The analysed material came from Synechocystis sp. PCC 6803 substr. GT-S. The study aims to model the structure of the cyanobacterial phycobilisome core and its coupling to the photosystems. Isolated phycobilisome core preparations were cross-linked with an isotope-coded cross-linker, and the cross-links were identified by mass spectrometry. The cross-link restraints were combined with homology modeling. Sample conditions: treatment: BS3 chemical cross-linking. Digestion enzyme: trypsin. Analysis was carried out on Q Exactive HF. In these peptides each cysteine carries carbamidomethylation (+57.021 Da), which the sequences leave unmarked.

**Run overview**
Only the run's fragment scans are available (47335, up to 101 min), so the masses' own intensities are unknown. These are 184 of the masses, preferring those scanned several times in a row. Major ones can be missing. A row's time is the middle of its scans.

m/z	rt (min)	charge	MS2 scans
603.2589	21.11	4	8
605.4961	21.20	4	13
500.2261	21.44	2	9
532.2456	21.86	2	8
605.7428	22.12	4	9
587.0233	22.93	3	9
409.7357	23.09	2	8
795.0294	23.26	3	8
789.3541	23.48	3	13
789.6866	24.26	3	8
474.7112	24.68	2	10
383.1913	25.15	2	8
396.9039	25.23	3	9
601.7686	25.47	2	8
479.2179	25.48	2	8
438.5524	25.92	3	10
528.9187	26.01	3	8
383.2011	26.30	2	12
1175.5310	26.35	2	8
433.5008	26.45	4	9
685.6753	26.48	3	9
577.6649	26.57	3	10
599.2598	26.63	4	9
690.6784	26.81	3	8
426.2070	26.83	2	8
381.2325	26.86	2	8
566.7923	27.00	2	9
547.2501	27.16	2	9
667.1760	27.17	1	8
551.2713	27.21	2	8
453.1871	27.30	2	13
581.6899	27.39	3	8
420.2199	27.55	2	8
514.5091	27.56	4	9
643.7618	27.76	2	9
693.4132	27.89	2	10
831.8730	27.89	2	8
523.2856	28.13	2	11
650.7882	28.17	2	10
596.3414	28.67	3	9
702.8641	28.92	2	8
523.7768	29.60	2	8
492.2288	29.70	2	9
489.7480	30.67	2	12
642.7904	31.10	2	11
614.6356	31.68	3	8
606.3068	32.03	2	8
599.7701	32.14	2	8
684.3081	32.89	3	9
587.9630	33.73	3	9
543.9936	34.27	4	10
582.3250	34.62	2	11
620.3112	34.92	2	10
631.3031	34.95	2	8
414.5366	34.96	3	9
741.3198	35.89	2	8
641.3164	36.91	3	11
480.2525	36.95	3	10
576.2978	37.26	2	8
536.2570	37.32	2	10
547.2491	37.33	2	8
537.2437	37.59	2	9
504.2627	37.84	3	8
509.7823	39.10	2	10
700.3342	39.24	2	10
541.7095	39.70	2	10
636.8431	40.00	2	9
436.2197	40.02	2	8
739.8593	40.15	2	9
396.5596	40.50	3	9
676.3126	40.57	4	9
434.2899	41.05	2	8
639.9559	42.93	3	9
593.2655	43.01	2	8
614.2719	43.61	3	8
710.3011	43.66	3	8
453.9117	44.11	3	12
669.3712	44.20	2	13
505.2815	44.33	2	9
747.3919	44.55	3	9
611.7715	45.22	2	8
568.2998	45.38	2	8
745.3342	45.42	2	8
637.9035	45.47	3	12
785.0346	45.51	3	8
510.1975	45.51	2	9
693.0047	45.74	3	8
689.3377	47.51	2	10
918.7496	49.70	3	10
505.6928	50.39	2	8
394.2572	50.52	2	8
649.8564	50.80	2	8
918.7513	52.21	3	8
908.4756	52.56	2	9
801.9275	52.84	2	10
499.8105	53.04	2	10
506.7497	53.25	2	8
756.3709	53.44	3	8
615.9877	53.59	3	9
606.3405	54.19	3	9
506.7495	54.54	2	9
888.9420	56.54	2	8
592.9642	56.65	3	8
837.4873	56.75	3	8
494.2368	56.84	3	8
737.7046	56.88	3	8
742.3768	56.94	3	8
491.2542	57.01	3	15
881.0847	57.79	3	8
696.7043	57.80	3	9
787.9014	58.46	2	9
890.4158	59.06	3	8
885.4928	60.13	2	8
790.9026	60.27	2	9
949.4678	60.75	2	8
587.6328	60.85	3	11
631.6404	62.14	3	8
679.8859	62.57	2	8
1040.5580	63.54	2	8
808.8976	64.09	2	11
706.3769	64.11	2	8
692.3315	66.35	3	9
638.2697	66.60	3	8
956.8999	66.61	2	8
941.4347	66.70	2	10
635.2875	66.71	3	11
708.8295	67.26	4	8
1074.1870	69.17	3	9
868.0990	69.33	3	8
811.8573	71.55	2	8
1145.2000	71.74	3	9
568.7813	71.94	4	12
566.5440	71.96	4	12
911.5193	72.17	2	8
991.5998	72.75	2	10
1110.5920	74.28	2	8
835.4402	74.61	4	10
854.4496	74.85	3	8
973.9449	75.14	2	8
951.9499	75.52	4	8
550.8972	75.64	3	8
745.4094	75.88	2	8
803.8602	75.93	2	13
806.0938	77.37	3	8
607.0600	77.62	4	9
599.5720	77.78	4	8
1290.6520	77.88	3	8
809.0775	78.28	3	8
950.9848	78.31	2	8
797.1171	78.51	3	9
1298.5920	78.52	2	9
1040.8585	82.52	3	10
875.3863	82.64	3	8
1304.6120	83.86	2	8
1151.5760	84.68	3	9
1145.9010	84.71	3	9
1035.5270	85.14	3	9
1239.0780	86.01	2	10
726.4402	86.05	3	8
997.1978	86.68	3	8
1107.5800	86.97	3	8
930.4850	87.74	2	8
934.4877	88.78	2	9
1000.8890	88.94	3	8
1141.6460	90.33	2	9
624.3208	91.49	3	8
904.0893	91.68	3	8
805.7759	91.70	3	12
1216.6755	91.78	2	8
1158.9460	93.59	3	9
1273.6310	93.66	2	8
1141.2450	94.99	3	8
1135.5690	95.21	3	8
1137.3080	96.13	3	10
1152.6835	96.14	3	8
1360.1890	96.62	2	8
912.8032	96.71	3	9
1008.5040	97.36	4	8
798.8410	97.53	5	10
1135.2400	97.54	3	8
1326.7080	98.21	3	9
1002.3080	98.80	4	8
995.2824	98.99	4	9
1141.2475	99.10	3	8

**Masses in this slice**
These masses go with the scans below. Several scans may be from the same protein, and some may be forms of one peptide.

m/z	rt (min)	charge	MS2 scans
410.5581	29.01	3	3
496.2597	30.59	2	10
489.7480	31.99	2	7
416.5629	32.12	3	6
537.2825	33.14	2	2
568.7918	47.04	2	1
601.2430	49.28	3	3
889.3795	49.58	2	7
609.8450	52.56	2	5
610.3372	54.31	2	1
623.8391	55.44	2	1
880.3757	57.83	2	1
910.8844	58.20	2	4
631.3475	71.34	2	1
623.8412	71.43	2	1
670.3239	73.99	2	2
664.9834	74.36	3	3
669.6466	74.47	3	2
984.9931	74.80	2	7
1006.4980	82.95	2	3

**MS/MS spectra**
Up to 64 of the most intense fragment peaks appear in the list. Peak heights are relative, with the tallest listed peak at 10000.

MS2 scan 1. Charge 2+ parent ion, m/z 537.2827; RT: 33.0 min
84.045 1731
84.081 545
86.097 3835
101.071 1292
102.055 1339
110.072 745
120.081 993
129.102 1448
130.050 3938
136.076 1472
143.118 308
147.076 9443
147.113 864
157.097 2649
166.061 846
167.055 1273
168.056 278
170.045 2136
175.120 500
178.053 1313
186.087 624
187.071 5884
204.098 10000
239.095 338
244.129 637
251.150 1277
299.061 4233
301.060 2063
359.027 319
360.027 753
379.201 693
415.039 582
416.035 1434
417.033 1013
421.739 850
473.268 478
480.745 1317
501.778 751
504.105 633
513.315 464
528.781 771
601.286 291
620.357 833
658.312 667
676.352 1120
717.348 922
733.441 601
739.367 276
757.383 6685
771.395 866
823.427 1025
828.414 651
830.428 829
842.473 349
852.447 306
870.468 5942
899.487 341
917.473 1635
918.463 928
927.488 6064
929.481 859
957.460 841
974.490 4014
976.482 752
Possible identities: {"VGSLREDIGQ": "confident, 99%"}
From: Phycobiliprotein ApcE (apcE, Q55544)
Fragment annotation:
204.10,y2
147.08,y1
757.38,b7
927.49,b9
870.47,b8
187.07,y2-NH3
974.49,y9
130.05,y1-NH3
86.10,immonium L/I
157.10,b2
84.05,immonium E-H2O
917.47,y8
129.10,a2
102.06,immonium E
101.07,immonium Q
717.35,y6
957.46,y9-NH3
244.13,b3
186.09,y2-H2O
513.32,b5
842.47,a8
739.37,b7-H2O

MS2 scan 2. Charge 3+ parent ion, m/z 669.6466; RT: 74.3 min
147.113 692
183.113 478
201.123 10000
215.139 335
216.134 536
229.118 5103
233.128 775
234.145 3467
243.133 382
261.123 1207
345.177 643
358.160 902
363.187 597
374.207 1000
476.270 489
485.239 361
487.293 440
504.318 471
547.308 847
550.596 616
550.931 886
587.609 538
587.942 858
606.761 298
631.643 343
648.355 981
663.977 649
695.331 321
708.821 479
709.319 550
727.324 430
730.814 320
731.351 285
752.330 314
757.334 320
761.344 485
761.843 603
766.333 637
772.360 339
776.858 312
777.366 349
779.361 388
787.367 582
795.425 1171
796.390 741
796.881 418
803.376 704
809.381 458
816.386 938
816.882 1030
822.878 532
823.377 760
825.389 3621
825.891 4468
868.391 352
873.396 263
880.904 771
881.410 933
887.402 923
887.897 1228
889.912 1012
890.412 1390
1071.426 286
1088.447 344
Possible identities: {"DLEPYIINSEFTALESK and a calcium ion in place of two protons (+37.947 Da), position not fixed by the fragments": "fairly confident, 90%"}
From: Phycobiliprotein ApcE (apcE, Q55544)
Fragment annotation:
201.12,a2
229.12,b2
825.89,y14^2+ isotope
825.39,y14^2+
234.15,y2
890.41,y15^2+ isotope
261.12,int(PY)
795.43,y7
816.88,y14-NH3^2+
889.91,y15^2+
374.21,int(PYI)
648.36,y6
816.39,y14-H2O^2+
881.41,y15-H2O^2+ isotope
358.16,b3
550.93,y14^3+ isotope
547.31,y5
233.13,int(PY-CO)
880.90,y15-H2O^2+
147.11,y1
663.98,precursor-NH3^3+
345.18,y3-H2O
550.60,y14^3+
363.19,y3
216.13,y2-H2O
476.27,y4
487.29,int(PYII)
243.13,int(LE)
777.37,y13^2+ isotope
215.14,int(LE-CO)
695.33,y12^2+
776.86,y13^2+

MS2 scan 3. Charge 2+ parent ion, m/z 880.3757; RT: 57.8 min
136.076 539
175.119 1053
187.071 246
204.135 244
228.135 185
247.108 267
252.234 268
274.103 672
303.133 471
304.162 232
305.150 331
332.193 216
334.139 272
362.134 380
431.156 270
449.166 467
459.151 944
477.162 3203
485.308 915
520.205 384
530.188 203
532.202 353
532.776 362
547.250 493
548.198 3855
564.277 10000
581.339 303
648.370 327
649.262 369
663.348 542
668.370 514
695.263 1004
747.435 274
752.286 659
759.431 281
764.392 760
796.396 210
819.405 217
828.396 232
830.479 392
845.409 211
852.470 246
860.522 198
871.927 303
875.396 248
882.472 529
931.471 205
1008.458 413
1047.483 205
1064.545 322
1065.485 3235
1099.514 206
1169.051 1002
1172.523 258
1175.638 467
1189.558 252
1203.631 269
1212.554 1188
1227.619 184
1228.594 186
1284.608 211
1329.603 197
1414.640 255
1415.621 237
Possible identities: {"EYSD[Dehydrated]AFGEDTVPYER": "tentative, 55%", "EYS[Dehydrated]DAFGEDTVPYER": "doubtful, 20%", "E[Dehydrated]YSDAFGEDTVPYER": "doubtful, 10%"}
Localization is not certain.
From: Phycobiliprotein ApcE (apcE, Q55544)
Fragment annotation (best match):
564.28,y4
548.20,b5
1065.49,y9
477.16,b4
1212.55,y10
175.12,y1
695.26,b6
459.15,b4-H2O
764.39,y6
752.29,b7
663.35,y5
136.08,immonium Y
547.25,y4-NH3
449.17,a4
1008.46,y8
520.21,a5
362.13,b3-H2O
334.14,int(FGE)
187.07,int(GE)
304.16,y2
1047.48,y9-H2O
530.19,b5-H2O

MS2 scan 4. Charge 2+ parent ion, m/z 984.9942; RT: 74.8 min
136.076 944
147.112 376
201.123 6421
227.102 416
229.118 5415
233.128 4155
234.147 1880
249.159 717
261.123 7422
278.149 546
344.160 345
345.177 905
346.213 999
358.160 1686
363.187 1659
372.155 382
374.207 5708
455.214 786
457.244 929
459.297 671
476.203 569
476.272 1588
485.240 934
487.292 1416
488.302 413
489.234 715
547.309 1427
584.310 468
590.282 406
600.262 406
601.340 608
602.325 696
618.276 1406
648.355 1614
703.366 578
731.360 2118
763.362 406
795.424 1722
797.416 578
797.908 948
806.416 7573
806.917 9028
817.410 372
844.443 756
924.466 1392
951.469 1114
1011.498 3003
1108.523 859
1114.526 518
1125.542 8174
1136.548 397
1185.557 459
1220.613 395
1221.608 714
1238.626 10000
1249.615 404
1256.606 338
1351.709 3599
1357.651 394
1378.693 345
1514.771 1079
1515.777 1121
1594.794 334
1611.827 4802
Relative to scan 2, this peptide measures about 37.94 Da lighter. The peaks in common include scan 2's b3, y1, y2, y3, y4, y5, y6 and y7. Moved by the same mass, divided by the ion's charge: that scan's y14^2+ to 806.42.
Possible identities: {"DLEPYIINSEFTALESK": "confident, 99%"}
From: Phycobiliprotein ApcE (apcE, Q55544)
Fragment annotation:
1238.63,y11
806.92,y14^2+ isotope
1125.54,y10
806.42,y14^2+
261.12,int(PY)
201.12,a2
374.21,int(PYI)
229.12,b2
1611.83,y14
233.13,int(PY-CO)
1351.71,y12
1011.50,y9
731.36,b6
234.15,y2
795.42,y7
358.16,b3
363.19,y3
648.36,y6
476.27,y4
547.31,y5
487.29,int(PYII)
618.28,b5
924.47,y8
1515.78,y13 isotope
1514.77,y13
797.91,y14-NH3^2+
136.08,immonium Y
345.18,y3-H2O
1108.52,y10-NH3
455.21,b4
844.44,b7
1221.61,y11-NH3
703.37,a6
797.42,y14-H2O^2+
227.10,int(EP)
590.28,a5
600.26,b5-H2O
1220.61,y11-H2O
147.11,y1
1594.79,y14-NH3

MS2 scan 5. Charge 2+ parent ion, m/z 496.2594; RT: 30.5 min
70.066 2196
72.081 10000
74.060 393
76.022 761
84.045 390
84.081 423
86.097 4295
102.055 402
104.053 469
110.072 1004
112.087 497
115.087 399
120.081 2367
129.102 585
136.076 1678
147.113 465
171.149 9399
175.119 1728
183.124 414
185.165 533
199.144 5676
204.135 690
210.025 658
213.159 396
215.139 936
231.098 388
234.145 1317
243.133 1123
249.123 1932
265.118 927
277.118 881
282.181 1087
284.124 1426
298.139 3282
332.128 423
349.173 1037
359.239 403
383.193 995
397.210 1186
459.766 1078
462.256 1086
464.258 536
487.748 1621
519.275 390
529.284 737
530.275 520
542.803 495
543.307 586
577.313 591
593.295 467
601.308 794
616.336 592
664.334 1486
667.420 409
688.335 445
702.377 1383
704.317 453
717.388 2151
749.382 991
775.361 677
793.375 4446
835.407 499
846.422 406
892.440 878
Possible identities: {"VVEAMIDSK": "confident, 99%"}
From: Phycobiliprotein ApcE (apcE, Q55544)
Fragment annotation:
72.08,immonium V
171.15,a2
199.14,b2
793.38,y7
86.10,immonium L/I
487.75,precursor-NH3^2+
664.33,y6
234.15,y2
462.26,y4
349.17,y3
892.44,y8
775.36,y7-H2O
129.10,y1-H2O
104.05,immonium M
593.30,y5
147.11,y1
84.08,immonium K-NH3
332.13,int(EAM)
102.06,immonium E
84.05,immonium E-H2O

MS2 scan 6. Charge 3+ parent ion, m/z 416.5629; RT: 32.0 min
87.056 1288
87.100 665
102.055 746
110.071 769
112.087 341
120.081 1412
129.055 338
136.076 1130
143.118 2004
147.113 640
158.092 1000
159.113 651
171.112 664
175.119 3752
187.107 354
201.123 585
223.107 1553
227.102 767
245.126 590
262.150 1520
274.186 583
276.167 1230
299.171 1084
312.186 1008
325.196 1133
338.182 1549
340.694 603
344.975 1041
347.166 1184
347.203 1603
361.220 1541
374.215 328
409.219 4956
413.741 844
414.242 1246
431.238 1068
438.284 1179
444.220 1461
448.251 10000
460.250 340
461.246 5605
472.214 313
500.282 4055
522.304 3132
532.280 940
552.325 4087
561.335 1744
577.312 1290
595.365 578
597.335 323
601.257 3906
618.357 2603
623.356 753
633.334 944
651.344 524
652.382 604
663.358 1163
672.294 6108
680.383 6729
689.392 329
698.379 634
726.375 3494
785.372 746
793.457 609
Possible identities: {"IRTEPEIAYR": "confident, 99%"}
From: Phycobiliprotein ApcE (apcE, Q55544)
Fragment annotation:
409.22,y3
500.28,b4
175.12,y1
726.38,b6
522.30,y4
338.18,y2
136.08,immonium Y
299.17,b5^2+
158.09,y1-NH3
633.33,y5-H2O
102.06,immonium E
698.38,a6
651.34,y5
112.09,immonium R-NH3
597.34,b5

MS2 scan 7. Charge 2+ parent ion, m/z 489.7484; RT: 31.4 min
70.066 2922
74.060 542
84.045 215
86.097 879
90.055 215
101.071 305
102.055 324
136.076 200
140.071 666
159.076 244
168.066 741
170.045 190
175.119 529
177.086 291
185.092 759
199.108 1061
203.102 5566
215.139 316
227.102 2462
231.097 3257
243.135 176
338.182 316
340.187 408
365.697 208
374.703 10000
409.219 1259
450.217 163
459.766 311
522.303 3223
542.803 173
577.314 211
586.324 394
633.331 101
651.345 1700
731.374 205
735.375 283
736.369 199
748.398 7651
Against scan 6, the neutral mass is about 269.18 Da lighter. Recurring here: scan 6's y1, y2, y3, y4 and y5. Moved by the same mass: that scan's b4 to 231.10 (b2 here).
Possible identities: {"TEPEIAYR": "confident, 99%"}
From: Phycobiliprotein ApcE (apcE, Q55544)
Fragment annotation:
374.70,y6^2+
748.40,y6
203.10,a2
231.10,b2
522.30,y4
70.07,immonium P
227.10,int(EP)
651.35,y5
409.22,y3
199.11,int(EP-CO)
86.10,immonium L/I
74.06,a1
175.12,y1
340.19,int(PEI)
102.06,immonium E
338.18,y2
215.14,int(EI-CO)
84.05,immonium E-H2O
365.70,y6-H2O^2+
731.37,y6-NH3
136.08,immonium Y
243.14,int(EI)
633.33,y5-H2O

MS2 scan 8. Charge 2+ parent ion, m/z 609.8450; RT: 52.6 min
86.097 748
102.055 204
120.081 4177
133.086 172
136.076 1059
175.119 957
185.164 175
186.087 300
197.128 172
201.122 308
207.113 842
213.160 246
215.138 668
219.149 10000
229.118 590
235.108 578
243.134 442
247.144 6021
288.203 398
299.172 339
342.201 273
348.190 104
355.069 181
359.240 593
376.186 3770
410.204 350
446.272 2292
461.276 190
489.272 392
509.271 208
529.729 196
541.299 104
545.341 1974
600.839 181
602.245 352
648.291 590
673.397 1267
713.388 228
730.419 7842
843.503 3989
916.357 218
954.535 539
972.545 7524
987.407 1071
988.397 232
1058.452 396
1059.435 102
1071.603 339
Possible identities: {"FVELGQVSAIR": "confident, 99%"}
From: Phycobiliprotein ApcE (apcE, Q55544)
Fragment annotation:
219.15,a2
730.42,y7
972.55,y9
247.14,b2
120.08,immonium F
843.50,y8
376.19,b3
446.27,y4
545.34,y5
673.40,y6
175.12,y1
86.10,immonium L/I
215.14,int(EL-CO)
359.24,y3
229.12,int(VE)
954.54,y9-H2O
243.13,int(EL)
288.20,y2
489.27,b4
299.17,int(LGQ)
201.12,int(VE-CO)
186.09,int(GQ)
342.20,int(VEL)
713.39,y7-NH3
102.06,immonium E
461.28,a4
600.84,precursor-H2O^2+
348.19,a3

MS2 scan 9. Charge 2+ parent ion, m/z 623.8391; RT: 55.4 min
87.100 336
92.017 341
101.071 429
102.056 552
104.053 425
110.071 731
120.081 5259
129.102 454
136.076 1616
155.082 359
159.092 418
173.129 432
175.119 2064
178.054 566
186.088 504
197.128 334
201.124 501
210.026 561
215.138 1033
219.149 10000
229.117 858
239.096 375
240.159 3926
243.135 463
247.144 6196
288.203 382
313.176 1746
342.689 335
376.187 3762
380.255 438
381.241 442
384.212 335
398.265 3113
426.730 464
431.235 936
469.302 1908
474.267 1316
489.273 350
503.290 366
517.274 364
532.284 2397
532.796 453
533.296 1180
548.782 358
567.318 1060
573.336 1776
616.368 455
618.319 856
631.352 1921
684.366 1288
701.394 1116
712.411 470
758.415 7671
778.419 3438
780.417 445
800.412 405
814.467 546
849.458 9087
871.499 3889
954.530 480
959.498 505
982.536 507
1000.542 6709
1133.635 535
Compared with scan 8, the neutral mass is about 27.99 Da heavier. Shared peaks include scan 8's b2, b3, b4, y1 and y2. Shifted by that mass: scan 8's y4 to 474.27, y5 to 573.34, y6 to 701.39, y7 to 758.42, y8 to 871.50.
Possible identities: {"FVELGQVS[Formyl]AIR": "fairly confident, 90%"}
From: Phycobiliprotein ApcE (apcE, Q55544)
Fragment annotation:
219.15,a2
758.42,y7
1000.54,y9
247.14,b2
120.08,immonium F
871.50,y8
376.19,b3
175.12,y1
573.34,y5
474.27,y4
684.37,y6-NH3
701.39,y6
215.14,int(EL-CO)
229.12,int(VE)
102.06,immonium E
982.54,y9-H2O
186.09,int(GQ)
201.12,int(VE-CO)
243.14,int(EL)
101.07,immonium Q
288.20,y2
489.27,b4
342.69,y6-NH3^2+

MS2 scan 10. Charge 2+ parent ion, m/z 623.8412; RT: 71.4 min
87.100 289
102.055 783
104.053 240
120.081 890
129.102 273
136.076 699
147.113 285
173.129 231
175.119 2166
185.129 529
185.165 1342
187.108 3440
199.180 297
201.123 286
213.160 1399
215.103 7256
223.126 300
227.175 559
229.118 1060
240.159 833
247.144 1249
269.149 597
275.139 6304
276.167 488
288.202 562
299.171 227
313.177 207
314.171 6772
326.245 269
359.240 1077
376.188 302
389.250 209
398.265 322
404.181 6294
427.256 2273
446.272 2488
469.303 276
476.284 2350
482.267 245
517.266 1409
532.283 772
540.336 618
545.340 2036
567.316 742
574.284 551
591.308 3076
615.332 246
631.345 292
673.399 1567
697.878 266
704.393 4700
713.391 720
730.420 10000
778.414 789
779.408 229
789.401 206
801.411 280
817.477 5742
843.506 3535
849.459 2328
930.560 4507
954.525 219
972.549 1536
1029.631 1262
Compared with scan 8, this peptide measures about 27.99 Da heavier. The peaks in common include that scan's y2, y3, y4, y5, y6, y7, y8 and y9. Moved by the same mass: scan 8's b2 to 275.14, b3 to 404.18, b4 to 517.27.
Possible identities: {"[Formyl]-FVELGQVSAIR": "fairly confident, 85%", "anything else": "doubtful, 15%"}
From: Phycobiliprotein ApcE (apcE, Q55544)
Fragment annotation:
730.42,y7
275.14,b2
404.18,b3
843.51,y8
187.11,int(VS)
446.27,y4
175.12,y1
545.34,y5
673.40,y6
972.55,y9
517.27,b4
247.14,a2
359.24,y3
229.12,int(VE)
120.08,immonium F
102.06,immonium E
713.39,y7-NH3
288.20,y2
574.28,b5
185.13,int(AI)
376.19,a3
201.12,int(VE-CO)
801.41,b7
615.33,precursor-NH3^2+
299.17,int(LGQ)

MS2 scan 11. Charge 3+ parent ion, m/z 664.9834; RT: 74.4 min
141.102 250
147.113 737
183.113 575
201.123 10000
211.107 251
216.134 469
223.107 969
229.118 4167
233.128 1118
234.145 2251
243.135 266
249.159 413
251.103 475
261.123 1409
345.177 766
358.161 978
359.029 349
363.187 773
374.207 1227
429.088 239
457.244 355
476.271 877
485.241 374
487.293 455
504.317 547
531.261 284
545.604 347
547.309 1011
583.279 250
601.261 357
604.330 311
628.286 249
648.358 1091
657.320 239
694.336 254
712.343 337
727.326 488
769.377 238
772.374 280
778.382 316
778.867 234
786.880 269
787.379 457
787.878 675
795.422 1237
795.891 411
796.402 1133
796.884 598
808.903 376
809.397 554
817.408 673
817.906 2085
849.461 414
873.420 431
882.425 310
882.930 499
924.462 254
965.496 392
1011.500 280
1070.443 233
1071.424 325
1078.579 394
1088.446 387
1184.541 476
Compared with scan 4, this peptide measures about 23.95 Da heavier. The peaks in common include scan 4's y2, y3, y4, y5, y6, y7, y8 and y9.
Possible identities: {"DLEPYIINSEFTALESK with an aluminium ion in place of three protons (+23.958 Da); the site is not settled": "fairly confident, 90%"}
From: Phycobiliprotein ApcE (apcE, Q55544)
Fragment annotation:
201.12,a2
229.12,b2
234.15,y2
261.12,int(PY)
795.42,y7
374.21,int(PYI)
233.13,int(PY-CO)
648.36,y6
547.31,y5
476.27,y4
363.19,y3
345.18,y3-H2O
147.11,y1
216.13,y2-H2O
487.29,int(PYII)
1011.50,y9
243.14,int(LE)
924.46,y8
211.11,b2-H2O

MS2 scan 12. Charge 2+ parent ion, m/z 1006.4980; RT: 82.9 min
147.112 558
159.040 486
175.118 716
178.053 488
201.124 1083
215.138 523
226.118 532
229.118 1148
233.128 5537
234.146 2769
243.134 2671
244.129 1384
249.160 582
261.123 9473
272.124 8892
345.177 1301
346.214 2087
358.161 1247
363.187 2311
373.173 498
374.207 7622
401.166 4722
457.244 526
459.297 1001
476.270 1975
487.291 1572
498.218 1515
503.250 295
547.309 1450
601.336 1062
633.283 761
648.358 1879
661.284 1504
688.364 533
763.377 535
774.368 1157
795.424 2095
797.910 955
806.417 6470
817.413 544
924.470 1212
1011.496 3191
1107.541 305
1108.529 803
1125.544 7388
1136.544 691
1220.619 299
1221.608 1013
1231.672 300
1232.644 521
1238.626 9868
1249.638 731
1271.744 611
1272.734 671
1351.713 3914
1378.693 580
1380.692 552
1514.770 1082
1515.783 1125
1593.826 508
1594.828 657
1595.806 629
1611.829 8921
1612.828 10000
Relative to scan 4, this peptide measures about 43.01 Da heavier. Recurring here: that scan's y8, y9, y10, y11, y12, y13, y14 and y14^2+. Shifted by that mass: scan 4's b2 to 272.12, b3 to 401.17, b4 to 498.22, b5 to 661.28, b6 to 774.37.
Possible identities: {"[Carbamyl]-DLEPYIINSEFTALESK": "fairly confident, 90%"}
From: Phycobiliprotein ApcE (apcE, Q55544)
Fragment annotation:
1612.83,y14 isotope
1238.63,y11
261.12,int(PY)
1611.83,y14
272.12,b2
374.21,int(PYI)
1125.54,y10
806.42,y14^2+
233.13,int(PY-CO)
401.17,b3
1351.71,y12
1011.50,y9
234.15,y2
243.13,int(LE)
363.19,y3
795.42,y7
476.27,y4
648.36,y6
487.29,int(PYII)
498.22,b4
661.28,b5
547.31,y5
244.13,a2
345.18,y3-H2O
924.47,y8
774.37,b6
1515.78,y13 isotope
1514.77,y13
601.34,int(PYIIN)
1221.61,y11-NH3
797.91,y14-NH3^2+
1108.53,y10-NH3
633.28,a5
1594.83,y14-H2O isotope
147.11,y1
688.36,int(PYIINS)
215.14,int(LE-CO)
1593.83,y14-H2O
373.17,a3
159.04,b1
1107.54,y10-H2O
1220.62,y11-H2O
503.25,int(LEPY)

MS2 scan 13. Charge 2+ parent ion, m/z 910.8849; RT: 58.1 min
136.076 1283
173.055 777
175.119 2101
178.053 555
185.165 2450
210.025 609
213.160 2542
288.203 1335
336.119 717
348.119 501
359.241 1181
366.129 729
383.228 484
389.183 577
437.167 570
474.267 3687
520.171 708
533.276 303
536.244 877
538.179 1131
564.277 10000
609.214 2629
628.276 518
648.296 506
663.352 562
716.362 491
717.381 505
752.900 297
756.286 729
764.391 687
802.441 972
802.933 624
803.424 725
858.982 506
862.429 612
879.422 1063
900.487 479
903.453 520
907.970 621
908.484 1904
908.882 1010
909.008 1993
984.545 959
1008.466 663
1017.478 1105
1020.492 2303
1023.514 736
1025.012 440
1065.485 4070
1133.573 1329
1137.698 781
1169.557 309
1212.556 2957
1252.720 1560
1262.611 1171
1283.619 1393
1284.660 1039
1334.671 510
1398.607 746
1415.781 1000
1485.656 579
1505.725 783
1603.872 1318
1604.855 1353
Possible identities: {"[Carbamyl]-EYSDAFGEDTVPYER": "fairly confident, 90%"}
From: Phycobiliprotein ApcE (apcE, Q55544)
Fragment annotation:
564.28,y4
1065.49,y9
1212.56,y10
609.21,b5
175.12,y1
136.08,immonium Y
538.18,b4
879.42,y7
173.06,b1
1398.61,y12
366.13,int(YSD)
756.29,b6
336.12,b2
520.17,b4-H2O
764.39,y6
1008.47,y8
1485.66,y13
437.17,int(YSDA)
663.35,y5
348.12,int(YSD-H2O)

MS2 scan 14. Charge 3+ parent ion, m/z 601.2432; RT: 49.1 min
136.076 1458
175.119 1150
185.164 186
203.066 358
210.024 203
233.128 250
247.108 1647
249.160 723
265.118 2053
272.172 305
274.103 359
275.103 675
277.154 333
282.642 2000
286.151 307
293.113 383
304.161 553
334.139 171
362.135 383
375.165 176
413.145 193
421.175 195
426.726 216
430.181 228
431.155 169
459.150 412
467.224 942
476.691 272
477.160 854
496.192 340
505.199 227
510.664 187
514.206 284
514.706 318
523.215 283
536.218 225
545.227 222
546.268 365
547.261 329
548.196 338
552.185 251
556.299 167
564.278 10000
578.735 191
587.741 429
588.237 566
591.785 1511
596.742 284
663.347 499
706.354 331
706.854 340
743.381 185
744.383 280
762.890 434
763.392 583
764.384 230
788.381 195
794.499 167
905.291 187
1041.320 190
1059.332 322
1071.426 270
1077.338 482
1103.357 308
Relative to scan 13, this peptide measures about 19.05 Da lighter. The peaks in common include scan 13's y1, y4 and y5.
Possible identities: {"EYSDAFGEDTVPYER and an aluminium ion in place of three protons (+23.958 Da), position not fixed by the fragments": "fairly confident, 90%"}
From: Phycobiliprotein ApcE (apcE, Q55544)
Fragment annotation:
564.28,y4
265.12,a2
282.64,y4^2+
136.08,immonium Y
175.12,y1
467.22,y3
275.10,b2-H2O
304.16,y2
663.35,y5
293.11,b2
362.14,b3-H2O
546.27,y4-H2O
286.15,y2-H2O
905.29,b8-H2O
334.14,int(FGE)

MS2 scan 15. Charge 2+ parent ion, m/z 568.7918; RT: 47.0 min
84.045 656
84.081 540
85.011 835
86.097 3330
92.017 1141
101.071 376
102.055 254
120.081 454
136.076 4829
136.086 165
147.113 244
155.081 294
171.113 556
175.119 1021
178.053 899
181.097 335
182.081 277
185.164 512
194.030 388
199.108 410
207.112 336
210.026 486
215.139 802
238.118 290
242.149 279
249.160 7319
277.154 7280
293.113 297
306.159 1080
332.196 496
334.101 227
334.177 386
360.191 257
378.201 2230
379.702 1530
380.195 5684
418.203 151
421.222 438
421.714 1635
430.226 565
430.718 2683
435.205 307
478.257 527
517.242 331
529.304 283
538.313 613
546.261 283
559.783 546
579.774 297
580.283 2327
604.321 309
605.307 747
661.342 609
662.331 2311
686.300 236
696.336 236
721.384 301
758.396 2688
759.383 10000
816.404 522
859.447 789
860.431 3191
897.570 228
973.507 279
Possible identities: {"YLTPGGLQ[Deamidated]MR": "confident, 99%"}
From: Phycobiliprotein ApcE (apcE, Q55544)
Fragment annotation:
759.38,y7
249.16,a2
277.15,b2
380.20,y7^2+
136.08,immonium Y
86.10,immonium L/I
860.43,y8
430.72,y8^2+
662.33,y6
378.20,b3
421.71,y8-H2O^2+
306.16,y2
175.12,y1
215.14,int(LT)
605.31,y5
171.11,int(GL)
559.78,precursor-H2O^2+
478.26,y9-H2O^2+
199.11,int(TP)
181.10,int(TP-H2O)
435.21,y3
155.08,int(PG)
973.51,y9
360.19,b3-H2O

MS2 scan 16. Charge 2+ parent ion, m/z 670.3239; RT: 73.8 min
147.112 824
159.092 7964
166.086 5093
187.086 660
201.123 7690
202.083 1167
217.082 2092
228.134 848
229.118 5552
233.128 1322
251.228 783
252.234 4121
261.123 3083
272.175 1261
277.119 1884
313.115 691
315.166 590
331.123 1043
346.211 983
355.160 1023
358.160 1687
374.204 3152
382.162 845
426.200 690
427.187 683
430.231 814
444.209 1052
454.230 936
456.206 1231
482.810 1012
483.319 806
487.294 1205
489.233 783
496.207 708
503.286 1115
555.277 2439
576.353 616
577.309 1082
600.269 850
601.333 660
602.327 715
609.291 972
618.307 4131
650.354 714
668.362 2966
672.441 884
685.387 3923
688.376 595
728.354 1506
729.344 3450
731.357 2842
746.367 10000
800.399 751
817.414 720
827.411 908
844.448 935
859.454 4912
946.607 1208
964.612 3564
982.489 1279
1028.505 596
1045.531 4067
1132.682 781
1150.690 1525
Compared with scan 4, this peptide measures about 629.34 Da lighter. Shared peaks include scan 4's b2, b3, b6 and b7. Moved by the same mass: scan 4's y7 to 166.09 (y1 here), y9 to 382.16 (y3 here), y10 to 496.21 (y4 here), y11 to 609.29 (y5 here), y14 to 982.49 (y8 here).
Possible identities: {"DLEPYIINSEF": "confident, 99%"}
From: Phycobiliprotein ApcE (apcE, Q55544)
Fragment annotation:
201.12,a2
229.12,b2
166.09,y1
1045.53,b9
731.36,b6
277.12,y2-H2O
358.16,b3
982.49,y8
487.29,int(PYII)
444.21,int(INSE)
331.12,int(NSE)
609.29,y5
844.45,b7
600.27,b5-H2O
382.16,y3
496.21,y4
313.12,int(NSE-H2O)
601.33,int(PYIIN)
1028.51,b9-NH3
315.17,int(INS)

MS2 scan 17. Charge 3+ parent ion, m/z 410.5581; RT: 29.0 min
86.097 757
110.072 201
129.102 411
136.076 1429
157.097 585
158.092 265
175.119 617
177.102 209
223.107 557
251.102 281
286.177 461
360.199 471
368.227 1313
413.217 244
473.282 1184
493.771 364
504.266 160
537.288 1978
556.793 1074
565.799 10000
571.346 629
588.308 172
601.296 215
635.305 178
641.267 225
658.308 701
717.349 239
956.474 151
Possible identities: {"VGSLREDIGQR": "confident, 99%"}
From: Phycobiliprotein ApcE (apcE, Q55544)
Fragment annotation:
565.80,y10^2+
537.29,y9^2+
473.28,y4
556.79,y10-H2O^2+
86.10,immonium L/I
175.12,y1
157.10,b2
360.20,y3
129.10,a2
493.77,y8^2+
158.09,y1-NH3
717.35,y6
588.31,y5

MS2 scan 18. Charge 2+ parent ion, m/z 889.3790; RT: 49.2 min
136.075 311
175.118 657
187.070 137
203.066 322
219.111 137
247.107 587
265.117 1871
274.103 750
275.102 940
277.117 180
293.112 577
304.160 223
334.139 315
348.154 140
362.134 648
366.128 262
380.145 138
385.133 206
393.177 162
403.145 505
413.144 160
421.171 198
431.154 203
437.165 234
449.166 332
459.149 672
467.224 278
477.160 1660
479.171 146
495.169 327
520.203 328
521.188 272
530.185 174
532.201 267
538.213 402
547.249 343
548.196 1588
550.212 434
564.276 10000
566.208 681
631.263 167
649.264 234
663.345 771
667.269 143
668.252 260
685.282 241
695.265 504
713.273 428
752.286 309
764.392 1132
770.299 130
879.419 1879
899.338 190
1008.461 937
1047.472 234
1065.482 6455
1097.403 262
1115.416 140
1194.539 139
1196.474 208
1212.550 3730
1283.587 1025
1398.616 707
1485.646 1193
Relative to scan 14, this peptide measures about 23.96 Da lighter. Recurring here: that scan's b2, y1, y2, y3, y4 and y5.
Possible identities: {"EYSDAFGEDTVPYER": "confident, 99%"}
From: Phycobiliprotein ApcE (apcE, Q55544)
Fragment annotation:
564.28,y4
1065.48,y9
1212.55,y10
879.42,y7
265.12,a2
477.16,b4-H2O
548.20,b5-H2O
1485.65,y13
764.39,y6
1283.59,y11
275.10,b2-H2O
1008.46,y8
663.35,y5
274.10,int(SDA)
1398.62,y12
566.21,b5
175.12,y1
362.13,b3-H2O
293.11,b2
403.15,int(GEDT)
695.27,b6-H2O
713.27,b6
538.21,a5
547.25,y4-NH3
449.17,int(FGED)
495.17,b4
203.07,int(SD)
334.14,int(DAF)
136.08,immonium Y
752.29,b7-H2O
467.22,y3
1097.40,b10-H2O
366.13,int(YSD)
685.28,a6
437.17,int(YSDA)
1047.47,y9-H2O
304.16,y2
1196.47,b11-H2O
421.17,int(SDAF)
899.34,b8
1115.42,b10
1194.54,y10-H2O
380.15,b3
219.11,int(AF)
187.07,int(DA)
770.30,b7

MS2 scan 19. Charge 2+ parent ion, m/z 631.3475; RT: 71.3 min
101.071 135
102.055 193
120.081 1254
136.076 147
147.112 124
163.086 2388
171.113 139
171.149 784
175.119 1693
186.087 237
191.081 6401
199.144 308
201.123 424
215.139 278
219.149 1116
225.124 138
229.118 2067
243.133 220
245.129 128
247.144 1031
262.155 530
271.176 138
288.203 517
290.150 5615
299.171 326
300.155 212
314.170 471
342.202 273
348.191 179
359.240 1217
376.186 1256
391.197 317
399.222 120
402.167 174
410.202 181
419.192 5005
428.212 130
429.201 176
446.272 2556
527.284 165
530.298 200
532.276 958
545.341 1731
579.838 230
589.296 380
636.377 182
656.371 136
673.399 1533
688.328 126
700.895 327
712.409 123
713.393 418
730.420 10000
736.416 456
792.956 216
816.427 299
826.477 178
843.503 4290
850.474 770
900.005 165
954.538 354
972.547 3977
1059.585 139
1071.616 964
Against scan 8, this peptide measures about 43.00 Da heavier. The peaks in common include that scan's y2, y3, y4, y5, y6, y7, y8 and y9. Shifted by that mass: scan 8's b2 to 290.15, b3 to 419.19, b4 to 532.28.
Possible identities: {"[Carbamyl]-FVELGQVSAIR": "fairly confident, 90%"}
From: Phycobiliprotein ApcE (apcE, Q55544)
Fragment annotation:
730.42,y7
191.08,b1
290.15,b2
419.19,b3
843.50,y8
972.55,y9
446.27,y4
163.09,a1
229.12,int(VE)
545.34,y5
175.12,y1
673.40,y6
120.08,immonium F
359.24,y3
1071.62,y10
532.28,b4
262.16,a2
288.20,y2
201.12,int(VE-CO)
713.39,y7-NH3
589.30,b5
954.54,y9-H2O
299.17,int(LGQ)
391.20,a3
816.43,b7
215.14,int(EL-CO)
342.20,int(VEL)
186.09,int(GQ)
243.13,int(EL)
300.16,int(ELG)
102.06,immonium E
826.48,y8-NH3
171.11,int(LG)
271.18,y2-NH3
225.12,int(EL-H2O)
656.37,y6-NH3
101.07,immonium Q
428.21,int(ELGQ)
712.41,y7-H2O
399.22,int(VELG)

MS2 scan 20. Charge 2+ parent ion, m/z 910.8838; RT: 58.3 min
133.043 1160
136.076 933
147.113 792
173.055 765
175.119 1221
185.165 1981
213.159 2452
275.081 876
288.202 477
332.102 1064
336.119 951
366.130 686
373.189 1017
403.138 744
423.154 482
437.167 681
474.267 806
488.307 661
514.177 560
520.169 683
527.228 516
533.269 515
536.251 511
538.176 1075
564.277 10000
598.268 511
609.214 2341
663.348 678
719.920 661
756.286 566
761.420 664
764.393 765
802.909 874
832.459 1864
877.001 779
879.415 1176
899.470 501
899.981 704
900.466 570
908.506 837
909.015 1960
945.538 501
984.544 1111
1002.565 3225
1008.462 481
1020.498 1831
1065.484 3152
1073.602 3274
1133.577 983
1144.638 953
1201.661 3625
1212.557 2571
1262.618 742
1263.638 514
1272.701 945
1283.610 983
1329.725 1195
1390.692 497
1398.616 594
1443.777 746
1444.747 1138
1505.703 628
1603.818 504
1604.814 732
Same precursor as scan 13 and at about the same time. The peaks in common include scan 13's y4, y5, y6, y7, y8, y9, y10 and y12.
Possible identities: {"[Carbamyl]-EYSDAFGEDTVPYER": "fairly confident, 90%"}
From: Phycobiliprotein ApcE (apcE, Q55544)
Fragment annotation:
564.28,y4
1065.48,y9
1212.56,y10
609.21,b5
175.12,y1
879.42,y7
538.18,b4
336.12,b2
136.08,immonium Y
173.06,b1
764.39,y6
366.13,int(YSD)
520.17,b4-H2O
437.17,int(YSDA)
663.35,y5
1398.62,y12
756.29,b6
598.27,y10-NH3^2+
423.15,b3
1008.46,y8

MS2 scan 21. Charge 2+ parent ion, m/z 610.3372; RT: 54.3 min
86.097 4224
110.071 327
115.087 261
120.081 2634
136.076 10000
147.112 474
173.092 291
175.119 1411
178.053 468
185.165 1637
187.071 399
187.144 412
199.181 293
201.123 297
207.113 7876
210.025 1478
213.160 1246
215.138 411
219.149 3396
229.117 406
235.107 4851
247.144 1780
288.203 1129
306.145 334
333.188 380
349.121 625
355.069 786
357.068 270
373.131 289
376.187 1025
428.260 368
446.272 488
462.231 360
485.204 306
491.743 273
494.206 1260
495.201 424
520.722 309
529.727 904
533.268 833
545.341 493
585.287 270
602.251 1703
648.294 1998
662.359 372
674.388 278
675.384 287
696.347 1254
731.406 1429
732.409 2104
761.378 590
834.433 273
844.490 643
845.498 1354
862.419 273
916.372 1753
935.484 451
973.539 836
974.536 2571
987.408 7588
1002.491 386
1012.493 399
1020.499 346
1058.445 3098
Relative to scan 8, the neutral mass is about 0.98 Da heavier. Recurring here: that scan's b2, b3, y1, y2, y4 and y5. Moved by the same mass: that scan's y6 to 674.39, y7 to 731.41, y8 to 844.49, y9 to 973.54.
Possible identities: {"FVELGQ[Deamidated]VSAIR": "confident, 98%"}
From: Phycobiliprotein ApcE (apcE, Q55544)
Fragment annotation:
86.10,immonium L/I
219.15,a2
120.08,immonium F
247.14,b2
731.41,y7
175.12,y1
288.20,y2
376.19,b3
973.54,y9
844.49,y8
545.34,y5
446.27,y4
428.26,y4-H2O
674.39,y6

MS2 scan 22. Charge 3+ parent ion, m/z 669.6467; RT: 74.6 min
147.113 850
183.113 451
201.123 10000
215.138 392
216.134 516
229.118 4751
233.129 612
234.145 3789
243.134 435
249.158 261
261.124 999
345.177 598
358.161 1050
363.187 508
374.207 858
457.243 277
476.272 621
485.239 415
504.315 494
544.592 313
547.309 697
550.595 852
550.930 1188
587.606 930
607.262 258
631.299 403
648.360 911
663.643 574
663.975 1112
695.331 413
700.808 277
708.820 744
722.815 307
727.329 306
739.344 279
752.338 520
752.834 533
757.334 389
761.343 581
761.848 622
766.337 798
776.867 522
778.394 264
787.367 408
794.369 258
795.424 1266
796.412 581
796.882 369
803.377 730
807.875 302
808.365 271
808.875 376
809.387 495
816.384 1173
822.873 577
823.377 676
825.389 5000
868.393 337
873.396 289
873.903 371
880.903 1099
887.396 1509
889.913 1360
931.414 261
Same precursor as scan 2 and at about the same time. Shared peaks include that scan's y5, y6, y7, y12^2+, y13^2+, y14^2+, y14^3+ and y15^2+.
Possible identities: {"DLEPYIINSEFTALESK plus a calcium ion in place of two protons (+37.947 Da), site not determined": "fairly confident, 90%"}
From: Phycobiliprotein ApcE (apcE, Q55544)
Fragment annotation:
201.12,a2
825.39,y14^2+
229.12,b2
234.15,y2
889.91,y15^2+
795.42,y7
550.93,y14^3+ isotope
816.38,y14-H2O^2+
663.98,precursor-NH3^3+
880.90,y15-H2O^2+
358.16,b3
261.12,int(PY)
648.36,y6
374.21,int(PYI)
550.60,y14^3+
147.11,y1
547.31,y5
476.27,y4
233.13,int(PY-CO)
345.18,y3-H2O
663.64,precursor-H2O^3+
776.87,y13^2+
216.13,y2-H2O
363.19,y3
243.13,int(LE)
695.33,y12^2+
215.14,int(LE-CO)
778.39,y7-NH3

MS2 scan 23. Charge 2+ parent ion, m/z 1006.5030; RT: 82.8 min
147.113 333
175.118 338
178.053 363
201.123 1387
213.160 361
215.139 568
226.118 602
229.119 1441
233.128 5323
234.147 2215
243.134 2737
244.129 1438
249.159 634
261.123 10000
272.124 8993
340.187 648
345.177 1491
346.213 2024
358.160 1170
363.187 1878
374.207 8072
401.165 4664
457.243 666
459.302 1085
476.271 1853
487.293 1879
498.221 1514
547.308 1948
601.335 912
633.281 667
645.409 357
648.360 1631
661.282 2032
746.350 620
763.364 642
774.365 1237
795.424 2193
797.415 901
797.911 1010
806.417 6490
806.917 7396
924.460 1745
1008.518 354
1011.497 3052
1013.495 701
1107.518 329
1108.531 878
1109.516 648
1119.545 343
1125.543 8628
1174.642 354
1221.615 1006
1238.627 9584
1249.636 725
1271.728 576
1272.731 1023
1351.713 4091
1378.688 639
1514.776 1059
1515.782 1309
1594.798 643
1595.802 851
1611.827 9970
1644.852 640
The same precursor as scan 12 and at about the same time. The peaks in common include that scan's y8, y9, y10, y11, y12, y13, y14 and y14^2+.
Possible identities: {"[Carbamyl]-DLEPYIINSEFTALESK": "fairly confident, 90%"}
From: Phycobiliprotein ApcE (apcE, Q55544)
Fragment annotation:
261.12,int(PY)
1611.83,y14
1238.63,y11
272.12,b2
1125.54,y10
374.21,int(PYI)
806.92,y14^2+ isotope
806.42,y14^2+
233.13,int(PY-CO)
401.17,b3
1351.71,y12
1011.50,y9
243.13,int(LE)
234.15,y2
795.42,y7
661.28,b5
547.31,y5
487.29,int(PYII)
363.19,y3
476.27,y4
924.46,y8
648.36,y6
498.22,b4
345.18,y3-H2O
244.13,a2
1515.78,y13 isotope
774.37,b6
1514.78,y13
797.91,y14-NH3^2+
601.34,int(PYIIN)
797.42,y14-H2O^2+
1595.80,y14-NH3 isotope
340.19,int(LEP)
1594.80,y14-NH3
215.14,int(LE-CO)
147.11,y1

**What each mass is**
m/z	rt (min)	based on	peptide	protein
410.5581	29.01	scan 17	VGSLREDIGQR	apcE
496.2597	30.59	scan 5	VVEAMIDSK	apcE
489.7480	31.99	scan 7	TEPEIAYR	apcE
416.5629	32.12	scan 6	IRTEPEIAYR	apcE
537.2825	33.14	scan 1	VGSLREDIGQ	apcE
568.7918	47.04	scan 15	YLTPGGLQ[Deamidated]MR	apcE
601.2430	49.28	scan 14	EYSDAFGEDTVPYER with an aluminium ion in place of three protons (+23.958 Da); the site is not settled	apcE
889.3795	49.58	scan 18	EYSDAFGEDTVPYER	apcE
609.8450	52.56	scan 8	FVELGQVSAIR	apcE
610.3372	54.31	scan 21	FVELGQ[Deamidated]VSAIR	apcE
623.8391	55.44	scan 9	FVELGQVS[Formyl]AIR	apcE
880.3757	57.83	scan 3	EYSD[Dehydrated]AFGEDTVPYER (site uncertain)	apcE
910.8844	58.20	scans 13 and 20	[Carbamyl]-EYSDAFGEDTVPYER	apcE
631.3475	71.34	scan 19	[Carbamyl]-FVELGQVSAIR	apcE
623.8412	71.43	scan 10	[Formyl]-FVELGQVSAIR	apcE
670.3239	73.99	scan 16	DLEPYIINSEF	apcE
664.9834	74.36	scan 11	DLEPYIINSEFTALESK plus an aluminium ion in place of three protons (+23.958 Da), site not determined	apcE
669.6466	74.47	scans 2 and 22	DLEPYIINSEFTALESK and a calcium ion in place of two protons (+37.947 Da), position not fixed by the fragments	apcE
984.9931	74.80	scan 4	DLEPYIINSEFTALESK	apcE
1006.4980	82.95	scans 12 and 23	[Carbamyl]-DLEPYIINSEFTALESK	apcE

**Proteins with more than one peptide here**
- Scans 1, 2, 3, 4, 5, 6, 7, 8, 9, 10, 11, 12, 13, 14, 15, 16, 17, 18, 19, 20, 21, 22 and 23: 10 peptides of Phycobiliprotein ApcE (apcE, Q55544). These scans cover residues 635-668, 672-682, 691-709 and 750-766 of its 896 residues.